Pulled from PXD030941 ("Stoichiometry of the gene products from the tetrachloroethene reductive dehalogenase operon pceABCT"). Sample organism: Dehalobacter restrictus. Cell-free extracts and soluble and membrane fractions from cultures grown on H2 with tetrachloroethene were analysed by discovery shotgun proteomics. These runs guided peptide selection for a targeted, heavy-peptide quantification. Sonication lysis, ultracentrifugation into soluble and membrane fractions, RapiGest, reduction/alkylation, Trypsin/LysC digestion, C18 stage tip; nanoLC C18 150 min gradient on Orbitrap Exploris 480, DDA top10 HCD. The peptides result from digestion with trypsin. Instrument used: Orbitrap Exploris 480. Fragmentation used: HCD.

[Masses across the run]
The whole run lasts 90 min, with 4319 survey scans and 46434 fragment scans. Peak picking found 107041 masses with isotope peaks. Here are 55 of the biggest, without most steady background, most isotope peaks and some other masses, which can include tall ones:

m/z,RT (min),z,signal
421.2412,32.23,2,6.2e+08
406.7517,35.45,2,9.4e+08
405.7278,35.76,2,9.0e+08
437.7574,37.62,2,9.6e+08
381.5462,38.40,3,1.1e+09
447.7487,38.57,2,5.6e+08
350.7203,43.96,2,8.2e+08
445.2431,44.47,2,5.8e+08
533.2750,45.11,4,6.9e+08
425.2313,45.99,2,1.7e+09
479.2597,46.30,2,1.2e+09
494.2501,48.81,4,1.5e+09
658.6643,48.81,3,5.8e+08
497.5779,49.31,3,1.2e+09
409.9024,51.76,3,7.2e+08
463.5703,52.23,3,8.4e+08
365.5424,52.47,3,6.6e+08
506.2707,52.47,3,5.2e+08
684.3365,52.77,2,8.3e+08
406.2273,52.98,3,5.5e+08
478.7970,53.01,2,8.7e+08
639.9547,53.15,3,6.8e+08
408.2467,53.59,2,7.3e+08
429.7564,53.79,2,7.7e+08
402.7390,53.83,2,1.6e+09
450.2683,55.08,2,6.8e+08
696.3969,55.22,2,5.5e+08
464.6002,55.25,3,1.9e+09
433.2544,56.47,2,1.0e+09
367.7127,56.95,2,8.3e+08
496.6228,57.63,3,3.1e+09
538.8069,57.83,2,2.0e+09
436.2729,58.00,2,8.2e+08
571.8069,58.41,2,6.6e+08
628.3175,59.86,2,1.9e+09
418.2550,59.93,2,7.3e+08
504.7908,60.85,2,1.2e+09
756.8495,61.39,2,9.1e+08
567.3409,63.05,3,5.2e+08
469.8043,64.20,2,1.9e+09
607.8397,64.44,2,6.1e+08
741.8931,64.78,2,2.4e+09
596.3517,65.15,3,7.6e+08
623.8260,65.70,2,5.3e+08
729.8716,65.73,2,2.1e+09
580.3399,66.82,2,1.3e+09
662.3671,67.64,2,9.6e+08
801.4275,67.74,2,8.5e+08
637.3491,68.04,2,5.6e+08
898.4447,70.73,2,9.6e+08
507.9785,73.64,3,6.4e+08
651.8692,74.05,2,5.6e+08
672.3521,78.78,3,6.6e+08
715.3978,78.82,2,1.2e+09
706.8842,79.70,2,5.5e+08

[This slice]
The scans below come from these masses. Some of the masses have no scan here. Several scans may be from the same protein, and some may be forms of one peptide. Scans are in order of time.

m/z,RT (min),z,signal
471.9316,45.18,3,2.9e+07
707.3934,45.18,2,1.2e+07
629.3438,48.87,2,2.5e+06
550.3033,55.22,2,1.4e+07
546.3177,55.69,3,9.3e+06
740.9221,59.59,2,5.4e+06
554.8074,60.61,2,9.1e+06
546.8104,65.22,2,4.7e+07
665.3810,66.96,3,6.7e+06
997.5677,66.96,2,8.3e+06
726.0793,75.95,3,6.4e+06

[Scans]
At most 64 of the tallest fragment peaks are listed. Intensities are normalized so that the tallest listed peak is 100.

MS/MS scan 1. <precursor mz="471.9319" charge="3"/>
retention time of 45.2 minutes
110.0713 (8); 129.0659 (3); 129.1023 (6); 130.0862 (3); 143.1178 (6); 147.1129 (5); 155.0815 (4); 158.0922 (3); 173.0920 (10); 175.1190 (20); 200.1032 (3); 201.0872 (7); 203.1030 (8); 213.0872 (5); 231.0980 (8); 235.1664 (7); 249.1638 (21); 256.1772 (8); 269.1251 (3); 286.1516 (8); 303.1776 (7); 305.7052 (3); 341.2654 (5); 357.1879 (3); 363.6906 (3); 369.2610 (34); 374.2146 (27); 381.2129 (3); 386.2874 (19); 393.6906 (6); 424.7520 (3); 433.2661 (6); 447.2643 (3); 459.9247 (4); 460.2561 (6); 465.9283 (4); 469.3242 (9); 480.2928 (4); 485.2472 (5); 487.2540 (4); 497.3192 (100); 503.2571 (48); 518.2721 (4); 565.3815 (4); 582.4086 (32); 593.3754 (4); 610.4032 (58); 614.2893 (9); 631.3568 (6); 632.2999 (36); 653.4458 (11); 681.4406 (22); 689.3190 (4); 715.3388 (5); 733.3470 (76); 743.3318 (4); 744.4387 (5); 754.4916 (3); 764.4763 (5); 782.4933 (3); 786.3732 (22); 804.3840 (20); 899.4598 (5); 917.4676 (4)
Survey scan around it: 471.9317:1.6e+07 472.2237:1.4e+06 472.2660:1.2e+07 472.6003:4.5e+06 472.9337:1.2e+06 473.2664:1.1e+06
Match: RVIQLATEEAQR
Confidence: confident
From: AAA domain-containing protein (GQ588_02575, A0A857DFM6)
Assigned peaks:
110.0713 (8) [?]; 129.0659 (3) [?]; 129.1023 (6) [?]; 130.0862 (3) [?]; 143.1178 (6) [?]; 147.1129 (5) [?]; 155.0815 (4) [int AT-H2O]; 158.0922 (3) [y1-NH3]; 173.0920 (10) [int AT]; 175.1190 (20) [y1]; 200.1032 (3) [int AQ]; 201.0872 (7) [int EA]; 203.1030 (8) [int TE-CO]; 213.0872 (5) [int TE-H2O]; 231.0980 (8) [int TE]; 235.1664 (7) [?]; 249.1638 (21) [b4++]; 256.1772 (8) [b2]; 269.1251 (3) [?]; 286.1516 (8) [y2-NH3]; 303.1776 (7) [y2]; 305.7052 (3) [b5++]; 341.2654 (5) [a3]; 357.1879 (3) [y3-NH3]; 363.6906 (3) [?]; 369.2610 (34) [b3]; 374.2146 (27) [y3]; 381.2129 (3) [?]; 386.2874 (19) [?]; 393.6906 (6) [y7-H2O++]; 424.7520 (3) [?]; 433.2661 (6) [?]; 447.2643 (3) [b8-H2O++]; 459.9247 (4) [?]; 460.2561 (6) [?]; 465.9283 (4) [precursor-H2O+++]; 469.3242 (9) [a4]; 480.2928 (4) [b4-NH3]; 485.2472 (5) [y4-H2O]; 487.2540 (4) [?]; 497.3192 (100) [b4]; 503.2571 (48) [y4]; 518.2721 (4) [?]; 565.3815 (4) [?]; 582.4086 (32) [a5]; 593.3754 (4) [b5-NH3]; 610.4032 (58) [b5]; 614.2893 (9) [y5-H2O]; 631.3568 (6) [?]; 632.2999 (36) [y5]; 653.4458 (11) [a6]; 681.4406 (22) [b6]; 689.3190 (4) [?]; 715.3388 (5) [y6-H2O]; 733.3470 (76) [y6]; 743.3318 (4) [?]; 744.4387 (5) [?]; 754.4916 (3) [a7]; 764.4763 (5) [b7-H2O]; 782.4933 (3) [b7]; 786.3732 (22) [y7-H2O]; 804.3840 (20) [y7]; 899.4598 (5) [y8-H2O]; 917.4676 (4) [y8]

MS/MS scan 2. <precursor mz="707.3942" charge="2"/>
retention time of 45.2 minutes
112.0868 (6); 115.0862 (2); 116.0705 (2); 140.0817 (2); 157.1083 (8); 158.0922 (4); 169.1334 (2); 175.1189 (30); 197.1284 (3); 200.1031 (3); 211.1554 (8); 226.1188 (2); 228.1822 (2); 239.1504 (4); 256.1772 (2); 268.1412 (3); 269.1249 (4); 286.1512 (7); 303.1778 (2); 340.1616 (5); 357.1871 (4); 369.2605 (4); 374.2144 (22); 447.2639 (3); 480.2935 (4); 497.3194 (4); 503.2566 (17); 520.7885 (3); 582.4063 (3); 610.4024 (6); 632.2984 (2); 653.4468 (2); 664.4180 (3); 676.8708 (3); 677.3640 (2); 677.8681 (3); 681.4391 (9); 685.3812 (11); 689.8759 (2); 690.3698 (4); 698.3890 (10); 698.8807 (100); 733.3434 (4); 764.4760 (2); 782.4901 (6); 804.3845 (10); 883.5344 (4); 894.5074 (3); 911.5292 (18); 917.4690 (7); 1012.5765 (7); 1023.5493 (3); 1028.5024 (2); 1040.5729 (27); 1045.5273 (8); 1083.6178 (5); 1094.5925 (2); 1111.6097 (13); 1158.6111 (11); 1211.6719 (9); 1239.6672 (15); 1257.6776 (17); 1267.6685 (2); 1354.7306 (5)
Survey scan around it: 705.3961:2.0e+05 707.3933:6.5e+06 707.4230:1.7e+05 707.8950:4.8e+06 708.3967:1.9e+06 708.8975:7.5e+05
The same neutral mass as scan 1, at another charge and at about the same time. The peaks in common include that scan's y1, y2, y3, y4, y5, y6, y7 and y8.
Match: RVIQLATEEAQR
Confidence: confident
From: AAA domain-containing protein (GQ588_02575, A0A857DFM6)
Assigned peaks:
112.0868 (6) [imm(R-NH3)]; 115.0862 (2) [?]; 116.0705 (2) [?]; 140.0817 (2) [?]; 157.1083 (8) [y1-H2O]; 158.0922 (4) [y1-NH3]; 169.1334 (2) [?]; 175.1189 (30) [y1]; 197.1284 (3) [?]; 200.1031 (3) [int AQ]; 211.1554 (8) [?]; 226.1188 (2) [?]; 228.1822 (2) [a2]; 239.1504 (4) [b2-NH3]; 256.1772 (2) [b2]; 268.1412 (3) [?]; 269.1249 (4) [?]; 286.1512 (7) [y2-NH3]; 303.1778 (2) [y2]; 340.1616 (5) [?]; 357.1871 (4) [y3-NH3]; 369.2605 (4) [b3]; 374.2144 (22) [y3]; 447.2639 (3) [b8-H2O++]; 480.2935 (4) [b4-NH3]; 497.3194 (4) [b4]; 503.2566 (17) [y4]; 520.7885 (3) [b9++]; 582.4063 (3) [a5]; 610.4024 (6) [b5]; 632.2984 (2) [y5]; 653.4468 (2) [a6]; 664.4180 (3) [b6-NH3]; 676.8708 (3) [?]; 677.3640 (2) [?]; 677.8681 (3) [?]; 681.4391 (9) [b6]; 685.3812 (11) [?]; 689.8759 (2) [?]; 690.3698 (4) [?]; 698.3890 (10) [precursor-H2O++]; 698.8807 (100) [precursor-NH3++]; 733.3434 (4) [y6]; 764.4760 (2) [b7-H2O]; 782.4901 (6) [b7]; 804.3845 (10) [y7]; 883.5344 (4) [a8]; 894.5074 (3) [b8-NH3]; 911.5292 (18) [b8]; 917.4690 (7) [y8]; 1012.5765 (7) [a9]; 1023.5493 (3) [b9-NH3]; 1028.5024 (2) [y9-NH3]; 1040.5729 (27) [b9]; 1045.5273 (8) [y9]; 1083.6178 (5) [a10]; 1094.5925 (2) [b10-NH3]; 1111.6097 (13) [b10]; 1158.6111 (11) [y10]; 1211.6719 (9) [a11]; 1239.6672 (15) [b11]; 1257.6776 (17) [y11]; 1267.6685 (2) [?]; 1354.7306 (5) [?]

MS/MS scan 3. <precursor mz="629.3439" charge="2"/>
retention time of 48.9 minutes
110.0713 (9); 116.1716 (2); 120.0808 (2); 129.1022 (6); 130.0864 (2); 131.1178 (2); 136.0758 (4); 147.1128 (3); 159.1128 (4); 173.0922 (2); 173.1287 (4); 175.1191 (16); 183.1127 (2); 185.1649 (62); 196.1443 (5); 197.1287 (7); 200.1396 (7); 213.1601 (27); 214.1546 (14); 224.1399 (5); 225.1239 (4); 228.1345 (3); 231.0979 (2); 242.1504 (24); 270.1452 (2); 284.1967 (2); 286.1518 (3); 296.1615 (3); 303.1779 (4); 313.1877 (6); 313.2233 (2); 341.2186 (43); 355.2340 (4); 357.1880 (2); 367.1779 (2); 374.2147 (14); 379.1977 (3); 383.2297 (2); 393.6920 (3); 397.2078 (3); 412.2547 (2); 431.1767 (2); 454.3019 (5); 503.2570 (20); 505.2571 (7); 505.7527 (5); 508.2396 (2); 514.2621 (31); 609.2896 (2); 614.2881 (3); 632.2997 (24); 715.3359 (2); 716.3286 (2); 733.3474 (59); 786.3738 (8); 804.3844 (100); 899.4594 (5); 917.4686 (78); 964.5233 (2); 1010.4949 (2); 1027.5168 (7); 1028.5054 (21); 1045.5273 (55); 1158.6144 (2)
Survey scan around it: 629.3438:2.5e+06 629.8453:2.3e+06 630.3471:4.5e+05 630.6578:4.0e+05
Compared with scan 2, this peptide measures about 156.10 Da lighter. Shared peaks include scan 2's y3, y4, y5, y6, y7, y8, y9 and y10. Moved by the same mass: scan 2's b3 to 213.1601 (b2 here), b4 to 341.2186 (b3 here), b5 to 454.3019 (b4 here).
Match: VIQLATEEAQR
Confidence: confident
From: AAA domain-containing protein (GQ588_02575, A0A857DFM6)
Assigned peaks:
110.0713 (9) [?]; 116.1716 (2) [?]; 120.0808 (2) [?]; 129.1022 (6) [?]; 130.0864 (2) [?]; 131.1178 (2) [?]; 136.0758 (4) [?]; 147.1128 (3) [?]; 159.1128 (4) [?]; 173.0922 (2) [int AT]; 173.1287 (4) [?]; 175.1191 (16) [y1]; 183.1127 (2) [?]; 185.1649 (62) [a2]; 196.1443 (5) [?]; 197.1287 (7) [?]; 200.1396 (7) [?]; 213.1601 (27) [b2]; 214.1546 (14) [int IQ-CO]; 224.1399 (5) [?]; 225.1239 (4) [?]; 228.1345 (3) [?]; 231.0979 (2) [int TE]; 242.1504 (24) [int IQ]; 270.1452 (2) [?]; 284.1967 (2) [?]; 286.1518 (3) [y2-NH3]; 296.1615 (3) [?]; 303.1779 (4) [y2]; 313.1877 (6) [int QLA]; 313.2233 (2) [a3]; 341.2186 (43) [b3]; 355.2340 (4) [int IQL]; 357.1880 (2) [y3-NH3]; 367.1779 (2) [y6++]; 374.2147 (14) [y3]; 379.1977 (3) [?]; 383.2297 (2) [?]; 393.6920 (3) [y7-H2O++]; 397.2078 (3) [?]; 412.2547 (2) [?]; 431.1767 (2) [int ATEE]; 454.3019 (5) [b4]; 503.2570 (20) [y4]; 505.2571 (7) [?]; 505.7527 (5) [?]; 508.2396 (2) [?]; 514.2621 (31) [y9-H2O++]; 609.2896 (2) [?]; 614.2881 (3) [y5-H2O]; 632.2997 (24) [y5]; 715.3359 (2) [y6-H2O]; 716.3286 (2) [?]; 733.3474 (59) [y6]; 786.3738 (8) [y7-H2O]; 804.3844 (100) [y7]; 899.4594 (5) [y8-H2O]; 917.4686 (78) [y8]; 964.5233 (2) [?]; 1010.4949 (2) [?]; 1027.5168 (7) [y9-H2O]; 1028.5054 (21) [y9-NH3]; 1045.5273 (55) [y9]; 1158.6144 (2) [y10]

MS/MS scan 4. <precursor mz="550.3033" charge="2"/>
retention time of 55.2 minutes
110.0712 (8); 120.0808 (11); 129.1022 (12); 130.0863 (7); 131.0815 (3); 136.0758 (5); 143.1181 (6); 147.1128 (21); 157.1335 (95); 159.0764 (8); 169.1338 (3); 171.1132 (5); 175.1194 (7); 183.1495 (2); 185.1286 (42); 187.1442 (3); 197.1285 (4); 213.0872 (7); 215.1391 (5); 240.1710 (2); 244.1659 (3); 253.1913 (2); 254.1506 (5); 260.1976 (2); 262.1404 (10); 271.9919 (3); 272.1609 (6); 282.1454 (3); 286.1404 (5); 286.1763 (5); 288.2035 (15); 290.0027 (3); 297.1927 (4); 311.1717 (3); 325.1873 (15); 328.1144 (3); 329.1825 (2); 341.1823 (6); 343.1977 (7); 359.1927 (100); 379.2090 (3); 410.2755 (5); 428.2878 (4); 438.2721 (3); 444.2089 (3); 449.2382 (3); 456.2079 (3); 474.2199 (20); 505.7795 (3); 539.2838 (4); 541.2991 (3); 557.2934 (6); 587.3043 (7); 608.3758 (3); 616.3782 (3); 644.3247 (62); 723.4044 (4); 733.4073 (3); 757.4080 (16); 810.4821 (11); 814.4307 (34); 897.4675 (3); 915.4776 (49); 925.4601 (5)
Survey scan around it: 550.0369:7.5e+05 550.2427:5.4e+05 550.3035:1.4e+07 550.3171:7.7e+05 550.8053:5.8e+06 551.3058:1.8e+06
Match: ALTGIGLDPDK
Confidence: confident
From: AAA domain-containing protein (GQ588_02575, A0A857DFM6)
Assigned peaks:
110.0712 (8) [?]; 120.0808 (11) [?]; 129.1022 (12) [y1-H2O]; 130.0863 (7) [y1-NH3]; 131.0815 (3) [int TG-CO]; 136.0758 (5) [?]; 143.1181 (6) [int GI-CO]; 147.1128 (21) [y1]; 157.1335 (95) [a2]; 159.0764 (8) [int TG]; 169.1338 (3) [?]; 171.1132 (5) [int GI]; 175.1194 (7) [?]; 183.1495 (2) [?]; 185.1286 (42) [b2]; 187.1442 (3) [int LT-CO]; 197.1285 (4) [int LT-H2O]; 213.0872 (7) [int DP]; 215.1391 (5) [int LT]; 240.1710 (2) [?]; 244.1659 (3) [?]; 253.1913 (2) [?]; 254.1506 (5) [int LTG-H2O]; 260.1976 (2) [?]; 262.1404 (10) [y2]; 271.9919 (3) [?]; 272.1609 (6) [int LTG]; 282.1454 (3) [?]; 286.1404 (5) [int GLD]; 286.1763 (5) [b3]; 288.2035 (15) [?]; 290.0027 (3) [?]; 297.1927 (4) [?]; 311.1717 (3) [?]; 325.1873 (15) [b4-H2O]; 328.1144 (3) [int DPD]; 329.1825 (2) [int TGIG]; 341.1823 (6) [y3-H2O]; 343.1977 (7) [b4]; 359.1927 (100) [y3]; 379.2090 (3) [y7++]; 410.2755 (5) [?]; 428.2878 (4) [?]; 438.2721 (3) [b5-H2O]; 444.2089 (3) [?]; 449.2382 (3) [y9-H2O++]; 456.2079 (3) [y4-H2O]; 474.2199 (20) [y4]; 505.7795 (3) [y10-H2O++]; 539.2838 (4) [?]; 541.2991 (3) [precursor-H2O++]; 557.2934 (6) [?]; 587.3043 (7) [y5]; 608.3758 (3) [b7-H2O]; 616.3782 (3) [?]; 644.3247 (62) [y6]; 723.4044 (4) [b8-H2O]; 733.4073 (3) [?]; 757.4080 (16) [y7]; 810.4821 (11) [?]; 814.4307 (34) [y8]; 897.4675 (3) [y9-H2O]; 915.4776 (49) [y9]; 925.4601 (5) [?]

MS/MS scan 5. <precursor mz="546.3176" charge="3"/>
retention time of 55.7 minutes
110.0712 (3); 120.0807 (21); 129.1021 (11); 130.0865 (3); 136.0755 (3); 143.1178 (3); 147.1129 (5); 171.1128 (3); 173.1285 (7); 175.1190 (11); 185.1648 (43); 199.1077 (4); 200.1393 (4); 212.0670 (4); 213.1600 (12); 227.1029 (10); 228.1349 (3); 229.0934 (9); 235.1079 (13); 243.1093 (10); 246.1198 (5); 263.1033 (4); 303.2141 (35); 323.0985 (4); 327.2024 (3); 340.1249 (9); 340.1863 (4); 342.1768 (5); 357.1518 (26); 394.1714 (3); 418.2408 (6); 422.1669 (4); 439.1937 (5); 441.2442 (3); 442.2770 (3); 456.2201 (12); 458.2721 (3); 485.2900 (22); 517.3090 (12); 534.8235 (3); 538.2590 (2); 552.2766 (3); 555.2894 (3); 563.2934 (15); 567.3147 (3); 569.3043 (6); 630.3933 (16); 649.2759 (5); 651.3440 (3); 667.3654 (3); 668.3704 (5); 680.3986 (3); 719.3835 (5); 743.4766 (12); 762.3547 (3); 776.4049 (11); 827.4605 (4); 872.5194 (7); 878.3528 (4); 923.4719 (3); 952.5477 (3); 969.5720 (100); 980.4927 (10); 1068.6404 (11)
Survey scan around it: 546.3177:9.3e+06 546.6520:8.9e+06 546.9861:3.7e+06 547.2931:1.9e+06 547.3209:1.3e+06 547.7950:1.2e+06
Match: IVNNQVPEILVDKR
Confidence: confident
From: AAA domain-containing protein (GQ588_02575, A0A857DFM6)
Assigned peaks:
110.0712 (3) [?]; 120.0807 (21) [?]; 129.1021 (11) [?]; 130.0865 (3) [?]; 136.0755 (3) [?]; 143.1178 (3) [?]; 147.1129 (5) [?]; 171.1128 (3) [?]; 173.1285 (7) [?]; 175.1190 (11) [y1]; 185.1648 (43) [a2]; 199.1077 (4) [int PE-CO]; 200.1393 (4) [int QV-CO]; 212.0670 (4) [?]; 213.1600 (12) [b2]; 227.1029 (10) [int PE]; 228.1349 (3) [int QV]; 229.0934 (9) [int NN]; 235.1079 (13) [?]; 243.1093 (10) [int NQ]; 246.1198 (5) [?]; 263.1033 (4) [?]; 303.2141 (35) [y2]; 323.0985 (4) [?]; 327.2024 (3) [b3]; 340.1249 (9) [?]; 340.1863 (4) [int PEI]; 342.1768 (5) [int NQV]; 357.1518 (26) [int NNQ]; 394.1714 (3) [?]; 418.2408 (6) [y3]; 422.1669 (4) [?]; 439.1937 (5) [?]; 441.2442 (3) [b4]; 442.2770 (3) [?]; 456.2201 (12) [int VNNQ]; 458.2721 (3) [?]; 485.2900 (22) [y8++]; 517.3090 (12) [y4]; 534.8235 (3) [y9++]; 538.2590 (2) [?]; 552.2766 (3) [b5-NH3]; 555.2894 (3) [?]; 563.2934 (15) [?]; 567.3147 (3) [?]; 569.3043 (6) [b5]; 630.3933 (16) [y5]; 649.2759 (5) [?]; 651.3440 (3) [b6-NH3]; 667.3654 (3) [int PEILVD]; 668.3704 (5) [b6]; 680.3986 (3) [?]; 719.3835 (5) [?]; 743.4766 (12) [y6]; 762.3547 (3) [?]; 776.4049 (11) [?]; 827.4605 (4) [?]; 872.5194 (7) [y7]; 878.3528 (4) [?]; 923.4719 (3) [?]; 952.5477 (3) [y8-NH3]; 969.5720 (100) [y8]; 980.4927 (10) [?]; 1068.6404 (11) [y9]
Probably mixed in: IGFGGVPQYR (2+, m/z 547.29): b2 171.1128, y4 563.2934, y6 719.3835, y7 776.4049, y8 923.4719, y9 980.4927

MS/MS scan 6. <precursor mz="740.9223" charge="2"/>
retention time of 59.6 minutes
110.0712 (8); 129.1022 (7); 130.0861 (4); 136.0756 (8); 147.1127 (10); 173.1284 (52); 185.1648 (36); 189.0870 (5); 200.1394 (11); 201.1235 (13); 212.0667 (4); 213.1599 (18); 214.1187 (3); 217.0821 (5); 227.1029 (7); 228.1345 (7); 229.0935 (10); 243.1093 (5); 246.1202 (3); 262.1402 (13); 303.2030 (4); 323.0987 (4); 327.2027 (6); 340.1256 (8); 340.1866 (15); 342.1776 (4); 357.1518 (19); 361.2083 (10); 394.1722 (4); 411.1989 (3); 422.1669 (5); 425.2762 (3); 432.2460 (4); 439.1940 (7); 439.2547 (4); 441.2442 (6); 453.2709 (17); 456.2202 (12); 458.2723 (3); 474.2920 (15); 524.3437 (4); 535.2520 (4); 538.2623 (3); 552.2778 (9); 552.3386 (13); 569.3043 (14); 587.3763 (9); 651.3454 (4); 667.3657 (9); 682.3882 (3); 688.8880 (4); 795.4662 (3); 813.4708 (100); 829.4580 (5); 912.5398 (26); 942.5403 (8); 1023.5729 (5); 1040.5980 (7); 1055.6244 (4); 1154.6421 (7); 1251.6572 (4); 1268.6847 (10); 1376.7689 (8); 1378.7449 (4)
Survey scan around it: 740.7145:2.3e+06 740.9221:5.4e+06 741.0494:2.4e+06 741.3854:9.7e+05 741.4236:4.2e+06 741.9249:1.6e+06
Relative to scan 5, the neutral mass is about 156.10 Da lighter. Shared peaks include that scan's b2, b3, b4 and b5. Moved by the same mass: scan 5's y2 to 147.1127 (y1 here), y3 to 262.1402 (y2 here), y4 to 361.2083 (y3 here), y5 to 474.2920 (y4 here), y6 to 587.3763 (y5 here).
Match: IVNNQVPEILVDK
Confidence: confident
From: AAA domain-containing protein (GQ588_02575, A0A857DFM6)
Assigned peaks:
110.0712 (8) [?]; 129.1022 (7) [y1-H2O]; 130.0861 (4) [y1-NH3]; 136.0756 (8) [?]; 147.1127 (10) [y1]; 173.1284 (52) [?]; 185.1648 (36) [a2]; 189.0870 (5) [?]; 200.1394 (11) [int QV-CO]; 201.1235 (13) [?]; 212.0667 (4) [?]; 213.1599 (18) [b2]; 214.1187 (3) [int VN]; 217.0821 (5) [?]; 227.1029 (7) [int PE]; 228.1345 (7) [int QV]; 229.0935 (10) [int NN]; 243.1093 (5) [int NQ]; 246.1202 (3) [?]; 262.1402 (13) [y2]; 303.2030 (4) [?]; 323.0987 (4) [?]; 327.2027 (6) [b3]; 340.1256 (8) [?]; 340.1866 (15) [int PEI]; 342.1776 (4) [int NQV]; 357.1518 (19) [int NNQ]; 361.2083 (10) [y3]; 394.1722 (4) [?]; 411.1989 (3) [?]; 422.1669 (5) [?]; 425.2762 (3) [?]; 432.2460 (4) [?]; 439.1940 (7) [?]; 439.2547 (4) [int VPEI]; 441.2442 (6) [b4]; 453.2709 (17) [int PEIL]; 456.2202 (12) [int VNNQ]; 458.2723 (3) [?]; 474.2920 (15) [y4]; 524.3437 (4) [?]; 535.2520 (4) [?]; 538.2623 (3) [?]; 552.2778 (9) [b5-NH3]; 552.3386 (13) [int PEILV]; 569.3043 (14) [b5]; 587.3763 (9) [y5]; 651.3454 (4) [b6-NH3]; 667.3657 (9) [int PEILVD]; 682.3882 (3) [?]; 688.8880 (4) [?]; 795.4662 (3) [y7-H2O]; 813.4708 (100) [y7]; 829.4580 (5) [?]; 912.5398 (26) [y8]; 942.5403 (8) [?]; 1023.5729 (5) [y9-NH3]; 1040.5980 (7) [y9]; 1055.6244 (4) [?]; 1154.6421 (7) [y10]; 1251.6572 (4) [y11-NH3]; 1268.6847 (10) [y11]; 1376.7689 (8) [?]; 1378.7449 (4) [?]

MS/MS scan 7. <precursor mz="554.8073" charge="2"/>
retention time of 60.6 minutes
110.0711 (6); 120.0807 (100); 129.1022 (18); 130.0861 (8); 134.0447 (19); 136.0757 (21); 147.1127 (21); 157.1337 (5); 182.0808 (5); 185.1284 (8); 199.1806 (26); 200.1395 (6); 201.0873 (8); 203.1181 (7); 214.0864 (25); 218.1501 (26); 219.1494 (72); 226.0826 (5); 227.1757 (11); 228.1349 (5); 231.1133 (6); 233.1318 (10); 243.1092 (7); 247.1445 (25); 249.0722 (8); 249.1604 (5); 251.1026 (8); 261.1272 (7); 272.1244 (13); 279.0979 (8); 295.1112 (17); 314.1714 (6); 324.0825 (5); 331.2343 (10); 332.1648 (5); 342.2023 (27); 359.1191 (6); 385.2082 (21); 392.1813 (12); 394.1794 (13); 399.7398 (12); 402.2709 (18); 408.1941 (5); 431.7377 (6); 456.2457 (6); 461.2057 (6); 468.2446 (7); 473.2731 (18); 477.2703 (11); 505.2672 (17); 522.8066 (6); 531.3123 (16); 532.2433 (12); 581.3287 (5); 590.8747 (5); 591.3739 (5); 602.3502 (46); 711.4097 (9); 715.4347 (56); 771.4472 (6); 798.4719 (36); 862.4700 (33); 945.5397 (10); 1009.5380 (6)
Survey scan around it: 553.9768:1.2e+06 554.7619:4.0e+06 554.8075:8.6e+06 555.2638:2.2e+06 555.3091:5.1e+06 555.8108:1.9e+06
Match: VFM(ox)LAEAIAK
Confidence: confident
From: AAA domain-containing protein (GQ588_02575, A0A857DFM6)
Assigned peaks:
110.0711 (6) [?]; 120.0807 (100) [imm(F)]; 129.1022 (18) [y1-H2O]; 130.0861 (8) [y1-NH3]; 134.0447 (19) [?]; 136.0757 (21) [?]; 147.1127 (21) [y1]; 157.1337 (5) [int LA-CO]; 182.0808 (5) [?]; 185.1284 (8) [int LA]; 199.1806 (26) [?]; 200.1395 (6) [y2-H2O]; 201.0873 (8) [int AE]; 203.1181 (7) [?]; 214.0864 (25) [?]; 218.1501 (26) [y2]; 219.1494 (72) [a2]; 226.0826 (5) [?]; 227.1757 (11) [?]; 228.1349 (5) [?]; 231.1133 (6) [?]; 233.1318 (10) [int M(ox)L-CO]; 243.1092 (7) [?]; 247.1445 (25) [b2]; 249.0722 (8) [?]; 249.1604 (5) [?]; 251.1026 (8) [?]; 261.1272 (7) [int M(ox)L]; 272.1244 (13) [int AEA]; 279.0979 (8) [?]; 295.1112 (17) [int FM(ox)]; 314.1714 (6) [int LAE]; 324.0825 (5) [?]; 331.2343 (10) [y3]; 332.1648 (5) [int M(ox)LA]; 342.2023 (27) [?]; 359.1191 (6) [?]; 385.2082 (21) [int LAEA]; 392.1813 (12) [?]; 394.1794 (13) [b3]; 399.7398 (12) [y8-CH4SO++]; 402.2709 (18) [y4]; 408.1941 (5) [int FM(ox)L]; 431.7377 (6) [y8++]; 456.2457 (6) [?]; 461.2057 (6) [int M(ox)LAE]; 468.2446 (7) [?]; 473.2731 (18) [?]; 477.2703 (11) [?]; 505.2672 (17) [?]; 522.8066 (6) [precursor-CH4SO++]; 531.3123 (16) [y5]; 532.2433 (12) [?]; 581.3287 (5) [?]; 590.8747 (5) [?]; 591.3739 (5) [?]; 602.3502 (46) [y6]; 711.4097 (9) [?]; 715.4347 (56) [y7]; 771.4472 (6) [?]; 798.4719 (36) [y8-CH4SO]; 862.4700 (33) [y8]; 945.5397 (10) [y9-CH4SO]; 1009.5380 (6) [y9]

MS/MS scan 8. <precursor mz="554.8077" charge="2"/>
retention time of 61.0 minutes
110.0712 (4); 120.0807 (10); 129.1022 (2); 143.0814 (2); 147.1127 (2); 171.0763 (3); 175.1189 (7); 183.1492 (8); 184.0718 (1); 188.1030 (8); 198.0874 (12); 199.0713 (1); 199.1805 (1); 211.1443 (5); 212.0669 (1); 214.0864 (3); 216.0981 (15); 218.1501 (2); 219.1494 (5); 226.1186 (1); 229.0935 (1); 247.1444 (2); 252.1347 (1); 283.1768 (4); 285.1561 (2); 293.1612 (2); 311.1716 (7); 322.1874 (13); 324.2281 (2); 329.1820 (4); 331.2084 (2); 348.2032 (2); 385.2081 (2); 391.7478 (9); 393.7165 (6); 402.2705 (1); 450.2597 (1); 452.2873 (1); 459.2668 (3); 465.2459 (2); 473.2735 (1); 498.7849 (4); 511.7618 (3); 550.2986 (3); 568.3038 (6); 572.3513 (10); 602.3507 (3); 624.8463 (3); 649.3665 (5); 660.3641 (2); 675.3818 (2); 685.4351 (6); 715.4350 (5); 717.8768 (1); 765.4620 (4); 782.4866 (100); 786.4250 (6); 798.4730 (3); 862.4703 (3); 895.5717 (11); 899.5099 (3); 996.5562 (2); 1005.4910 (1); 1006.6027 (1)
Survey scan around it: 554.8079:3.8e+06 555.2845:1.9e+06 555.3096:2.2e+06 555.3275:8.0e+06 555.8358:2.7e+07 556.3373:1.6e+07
Same precursor as scan 7 and at about the same time. Shared peaks include scan 7's b2, y1, y2, y4, y6, y7 and y8.
Match: VFM(ox)LAEAIAK
Confidence: probable
From: AAA domain-containing protein (GQ588_02575, A0A857DFM6)
Assigned peaks:
110.0712 (4) [?]; 120.0807 (10) [imm(F)]; 129.1022 (2) [y1-H2O]; 143.0814 (2) [?]; 147.1127 (2) [y1]; 171.0763 (3) [?]; 175.1189 (7) [?]; 183.1492 (8) [?]; 184.0718 (1) [?]; 188.1030 (8) [?]; 198.0874 (12) [?]; 199.0713 (1) [?]; 199.1805 (1) [?]; 211.1443 (5) [?]; 212.0669 (1) [?]; 214.0864 (3) [?]; 216.0981 (15) [?]; 218.1501 (2) [y2]; 219.1494 (5) [a2]; 226.1186 (1) [?]; 229.0935 (1) [?]; 247.1444 (2) [b2]; 252.1347 (1) [?]; 283.1768 (4) [?]; 285.1561 (2) [?]; 293.1612 (2) [?]; 311.1716 (7) [?]; 322.1874 (13) [?]; 324.2281 (2) [?]; 329.1820 (4) [?]; 331.2084 (2) [?]; 348.2032 (2) [?]; 385.2081 (2) [?]; 391.7478 (9) [?]; 393.7165 (6) [?]; 402.2705 (1) [y4]; 450.2597 (1) [?]; 452.2873 (1) [?]; 459.2668 (3) [?]; 465.2459 (2) [?]; 473.2735 (1) [?]; 498.7849 (4) [?]; 511.7618 (3) [?]; 550.2986 (3) [?]; 568.3038 (6) [?]; 572.3513 (10) [?]; 602.3507 (3) [y6]; 624.8463 (3) [?]; 649.3665 (5) [?]; 660.3641 (2) [?]; 675.3818 (2) [?]; 685.4351 (6) [?]; 715.4350 (5) [y7]; 717.8768 (1) [?]; 765.4620 (4) [?]; 782.4866 (100) [?]; 786.4250 (6) [?]; 798.4730 (3) [y8-CH4SO]; 862.4703 (3) [y8]; 895.5717 (11) [?]; 899.5099 (3) [?]; 996.5562 (2) [?]; 1005.4910 (1) [?]; 1006.6027 (1) [?]

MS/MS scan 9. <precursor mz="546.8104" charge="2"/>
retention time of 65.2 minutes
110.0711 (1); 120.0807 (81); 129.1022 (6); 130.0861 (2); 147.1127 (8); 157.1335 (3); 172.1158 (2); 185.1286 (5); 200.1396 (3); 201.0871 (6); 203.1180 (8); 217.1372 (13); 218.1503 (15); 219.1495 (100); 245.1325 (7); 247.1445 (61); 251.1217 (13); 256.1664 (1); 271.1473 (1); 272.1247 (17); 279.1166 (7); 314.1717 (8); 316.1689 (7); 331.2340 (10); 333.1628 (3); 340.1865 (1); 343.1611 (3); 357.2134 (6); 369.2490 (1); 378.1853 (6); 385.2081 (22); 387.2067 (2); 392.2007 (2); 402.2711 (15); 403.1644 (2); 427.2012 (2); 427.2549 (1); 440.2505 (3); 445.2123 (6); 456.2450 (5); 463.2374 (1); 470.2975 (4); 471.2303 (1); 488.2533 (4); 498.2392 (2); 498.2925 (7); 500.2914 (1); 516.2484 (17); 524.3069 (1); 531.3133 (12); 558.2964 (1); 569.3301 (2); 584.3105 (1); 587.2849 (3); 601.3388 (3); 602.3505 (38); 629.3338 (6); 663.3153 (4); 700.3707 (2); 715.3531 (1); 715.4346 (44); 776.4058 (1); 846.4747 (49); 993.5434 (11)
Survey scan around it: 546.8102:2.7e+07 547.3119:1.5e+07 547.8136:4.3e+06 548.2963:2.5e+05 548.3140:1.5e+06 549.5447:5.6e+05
Relative to scan 7, the neutral mass is about 15.99 Da lighter. Recurring here: scan 7's b2, y1, y2, y3, y4, y5, y6 and y7. Shifted by that mass: that scan's b3 to 378.1853, y8 to 846.4747, y9 to 993.5434.
Match: VFMLAEAIAK
Confidence: confident
From: AAA domain-containing protein (GQ588_02575, A0A857DFM6)
Assigned peaks:
110.0711 (1) [?]; 120.0807 (81) [imm(F)]; 129.1022 (6) [y1-H2O]; 130.0861 (2) [y1-NH3]; 147.1127 (8) [y1]; 157.1335 (3) [int LA-CO]; 172.1158 (2) [?]; 185.1286 (5) [int LA]; 200.1396 (3) [y2-H2O]; 201.0871 (6) [int AE]; 203.1180 (8) [?]; 217.1372 (13) [int ML-CO]; 218.1503 (15) [y2]; 219.1495 (100) [a2]; 245.1325 (7) [int ML]; 247.1445 (61) [b2]; 251.1217 (13) [int FM-CO]; 256.1664 (1) [int AIA]; 271.1473 (1) [?]; 272.1247 (17) [int AEA]; 279.1166 (7) [int FM]; 314.1717 (8) [int LAE]; 316.1689 (7) [int MLA]; 331.2340 (10) [y3]; 333.1628 (3) [?]; 340.1865 (1) [?]; 343.1611 (3) [?]; 357.2134 (6) [?]; 369.2490 (1) [?]; 378.1853 (6) [b3]; 385.2081 (22) [int LAEA]; 387.2067 (2) [?]; 392.2007 (2) [int FML]; 402.2711 (15) [y4]; 403.1644 (2) [?]; 427.2012 (2) [?]; 427.2549 (1) [?]; 440.2505 (3) [?]; 445.2123 (6) [int MLAE]; 456.2450 (5) [?]; 463.2374 (1) [int FMLA]; 470.2975 (4) [?]; 471.2303 (1) [?]; 488.2533 (4) [?]; 498.2392 (2) [?]; 498.2925 (7) [?]; 500.2914 (1) [?]; 516.2484 (17) [?]; 524.3069 (1) [?]; 531.3133 (12) [y5]; 558.2964 (1) [?]; 569.3301 (2) [?]; 584.3105 (1) [?]; 587.2849 (3) [?]; 601.3388 (3) [?]; 602.3505 (38) [y6]; 629.3338 (6) [?]; 663.3153 (4) [?]; 700.3707 (2) [?]; 715.3531 (1) [?]; 715.4346 (44) [y7]; 776.4058 (1) [?]; 846.4747 (49) [y8]; 993.5434 (11) [y9]

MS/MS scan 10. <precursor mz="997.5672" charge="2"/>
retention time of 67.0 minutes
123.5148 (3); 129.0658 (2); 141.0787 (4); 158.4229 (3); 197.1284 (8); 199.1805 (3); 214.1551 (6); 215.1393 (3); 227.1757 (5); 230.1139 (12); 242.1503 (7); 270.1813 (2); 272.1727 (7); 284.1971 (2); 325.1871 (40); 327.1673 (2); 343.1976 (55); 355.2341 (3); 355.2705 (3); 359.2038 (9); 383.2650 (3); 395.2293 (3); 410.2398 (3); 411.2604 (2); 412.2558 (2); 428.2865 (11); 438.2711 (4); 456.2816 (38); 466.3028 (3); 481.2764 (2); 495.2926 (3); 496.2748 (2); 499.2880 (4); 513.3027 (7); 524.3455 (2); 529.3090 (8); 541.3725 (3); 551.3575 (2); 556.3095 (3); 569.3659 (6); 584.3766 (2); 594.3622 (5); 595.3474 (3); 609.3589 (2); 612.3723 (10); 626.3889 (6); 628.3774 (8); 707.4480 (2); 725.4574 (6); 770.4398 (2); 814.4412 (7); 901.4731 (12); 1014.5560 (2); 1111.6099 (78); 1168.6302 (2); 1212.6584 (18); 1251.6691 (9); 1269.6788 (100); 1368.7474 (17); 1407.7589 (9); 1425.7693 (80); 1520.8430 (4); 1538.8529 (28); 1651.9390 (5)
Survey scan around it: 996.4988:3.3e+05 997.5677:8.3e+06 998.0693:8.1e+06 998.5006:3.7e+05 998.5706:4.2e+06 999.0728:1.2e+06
Match: ITQIIGVGTPISGEVGLSPR
Confidence: confident
From: AAA domain-containing protein (GQ588_02575, A0A857DFM6)
Assigned peaks:
123.5148 (3) [?]; 129.0658 (2) [?]; 141.0787 (4) [?]; 158.4229 (3) [?]; 197.1284 (8) [b2-H2O]; 199.1805 (3) [int II-CO]; 214.1551 (6) [int QI-CO]; 215.1393 (3) [b2]; 227.1757 (5) [int II]; 230.1139 (12) [int TQ]; 242.1503 (7) [int QI]; 270.1813 (2) [int IGV]; 272.1727 (7) [y2]; 284.1971 (2) [int IIG]; 325.1871 (40) [b3-H2O]; 327.1673 (2) [?]; 343.1976 (55) [b3]; 355.2341 (3) [int QII]; 355.2705 (3) [?]; 359.2038 (9) [y3]; 383.2650 (3) [int IIGV]; 395.2293 (3) [?]; 410.2398 (3) [?]; 411.2604 (2) [?]; 412.2558 (2) [int QIIG]; 428.2865 (11) [a4]; 438.2711 (4) [b4-H2O]; 456.2816 (38) [b4]; 466.3028 (3) [?]; 481.2764 (2) [?]; 495.2926 (3) [?]; 496.2748 (2) [?]; 499.2880 (4) [?]; 513.3027 (7) [?]; 524.3455 (2) [?]; 529.3090 (8) [y5]; 541.3725 (3) [a5]; 551.3575 (2) [b5-H2O]; 556.3095 (3) [y11++]; 569.3659 (6) [b5]; 584.3766 (2) [?]; 594.3622 (5) [?]; 595.3474 (3) [?]; 609.3589 (2) [b6-NH3]; 612.3723 (10) [?]; 626.3889 (6) [b6]; 628.3774 (8) [y6]; 707.4480 (2) [b7-H2O]; 725.4574 (6) [b7]; 770.4398 (2) [?]; 814.4412 (7) [y8]; 901.4731 (12) [y9]; 1014.5560 (2) [y10]; 1111.6099 (78) [y11]; 1168.6302 (2) [?]; 1212.6584 (18) [y12]; 1251.6691 (9) [y13-H2O]; 1269.6788 (100) [y13]; 1368.7474 (17) [y14]; 1407.7589 (9) [y15-H2O]; 1425.7693 (80) [y15]; 1520.8430 (4) [y16-H2O]; 1538.8529 (28) [y16]; 1651.9390 (5) [y17]

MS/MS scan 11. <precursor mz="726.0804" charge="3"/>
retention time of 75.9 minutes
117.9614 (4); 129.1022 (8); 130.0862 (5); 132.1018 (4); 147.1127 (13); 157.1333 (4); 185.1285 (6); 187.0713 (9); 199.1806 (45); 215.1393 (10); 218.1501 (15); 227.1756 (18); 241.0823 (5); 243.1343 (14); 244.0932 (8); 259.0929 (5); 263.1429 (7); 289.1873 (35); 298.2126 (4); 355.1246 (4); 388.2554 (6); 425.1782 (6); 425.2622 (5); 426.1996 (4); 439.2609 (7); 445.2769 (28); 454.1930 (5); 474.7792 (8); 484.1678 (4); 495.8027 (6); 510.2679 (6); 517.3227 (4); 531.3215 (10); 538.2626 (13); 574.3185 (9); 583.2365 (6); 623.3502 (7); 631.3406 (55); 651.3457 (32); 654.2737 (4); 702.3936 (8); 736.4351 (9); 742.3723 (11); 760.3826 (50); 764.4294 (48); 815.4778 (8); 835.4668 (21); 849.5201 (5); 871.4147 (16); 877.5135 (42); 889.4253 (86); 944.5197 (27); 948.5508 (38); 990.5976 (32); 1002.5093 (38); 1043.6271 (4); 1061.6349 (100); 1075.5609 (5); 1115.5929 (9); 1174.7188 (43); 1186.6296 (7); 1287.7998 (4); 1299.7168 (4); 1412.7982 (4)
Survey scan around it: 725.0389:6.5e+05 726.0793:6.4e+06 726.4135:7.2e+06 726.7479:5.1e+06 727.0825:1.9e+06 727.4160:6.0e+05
Match: IIGTEHILLALIEEGEGVAAK
Confidence: confident
From: AAA domain-containing protein (GQ588_02575, A0A857DFM6)
Assigned peaks:
117.9614 (4) [?]; 129.1022 (8) [y1-H2O]; 130.0862 (5) [y1-NH3]; 132.1018 (4) [?]; 147.1127 (13) [y1]; 157.1333 (4) [int LA-CO]; 185.1285 (6) [int LA]; 187.0713 (9) [int EG]; 199.1806 (45) [a2]; 215.1393 (10) [int IE-CO]; 218.1501 (15) [y2]; 227.1756 (18) [b2]; 241.0823 (5) [int EE-H2O]; 243.1343 (14) [int IE]; 244.0932 (8) [int GEG]; 259.0929 (5) [int EE]; 263.1429 (7) [?]; 289.1873 (35) [y3]; 298.2126 (4) [int LLA]; 355.1246 (4) [?]; 388.2554 (6) [y4]; 425.1782 (6) [int GTEH]; 425.2622 (5) [?]; 426.1996 (4) [?]; 439.2609 (7) [b8++]; 445.2769 (28) [y5]; 454.1930 (5) [?]; 474.7792 (8) [?]; 484.1678 (4) [?]; 495.8027 (6) [b9++]; 510.2679 (6) [?]; 517.3227 (4) [?]; 531.3215 (10) [b10++]; 538.2626 (13) [?]; 574.3185 (9) [y6]; 583.2365 (6) [?]; 623.3502 (7) [a6]; 631.3406 (55) [y7]; 651.3457 (32) [b6]; 654.2737 (4) [?]; 702.3936 (8) [?]; 736.4351 (9) [a7]; 742.3723 (11) [y8-H2O]; 760.3826 (50) [y8]; 764.4294 (48) [b7]; 815.4778 (8) [?]; 835.4668 (21) [?]; 849.5201 (5) [a8]; 871.4147 (16) [y9-H2O]; 877.5135 (42) [b8]; 889.4253 (86) [y9]; 944.5197 (27) [b18++]; 948.5508 (38) [?]; 990.5976 (32) [b9]; 1002.5093 (38) [y10]; 1043.6271 (4) [b10-H2O]; 1061.6349 (100) [b10]; 1075.5609 (5) [?]; 1115.5929 (9) [y11]; 1174.7188 (43) [b11]; 1186.6296 (7) [y12]; 1287.7998 (4) [b12]; 1299.7168 (4) [y13]; 1412.7982 (4) [y14]

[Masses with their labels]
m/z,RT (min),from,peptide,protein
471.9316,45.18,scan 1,RVIQLATEEAQR,AAA domain-containing protein (A0A857DFM6)
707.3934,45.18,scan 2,RVIQLATEEAQR,AAA domain-containing protein (A0A857DFM6)
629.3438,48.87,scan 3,VIQLATEEAQR,AAA domain-containing protein (A0A857DFM6)
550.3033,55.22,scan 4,ALTGIGLDPDK,AAA domain-containing protein (A0A857DFM6)
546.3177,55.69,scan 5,IVNNQVPEILVDKR,AAA domain-containing protein (A0A857DFM6)
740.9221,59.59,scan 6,IVNNQVPEILVDK,AAA domain-containing protein (A0A857DFM6)
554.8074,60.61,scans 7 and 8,VFM(ox)LAEAIAK,AAA domain-containing protein (A0A857DFM6)
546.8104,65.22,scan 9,VFMLAEAIAK,AAA domain-containing protein (A0A857DFM6)
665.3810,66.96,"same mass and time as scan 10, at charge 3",ITQIIGVGTPISGEVGLSPR,AAA domain-containing protein (A0A857DFM6)
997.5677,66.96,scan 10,ITQIIGVGTPISGEVGLSPR,AAA domain-containing protein (A0A857DFM6)
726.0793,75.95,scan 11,IIGTEHILLALIEEGEGVAAK,AAA domain-containing protein (A0A857DFM6)

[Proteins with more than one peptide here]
- Scans 1, 2, 3, 4, 5, 6, 7, 8, 9, 10 and 11: 8 peptides of AAA domain-containing protein (GQ588_02575, A0A857DFM6). These scans cover residues 12-21, 27-58, 63-82, 85-96 and 232-245 of its 827 residues.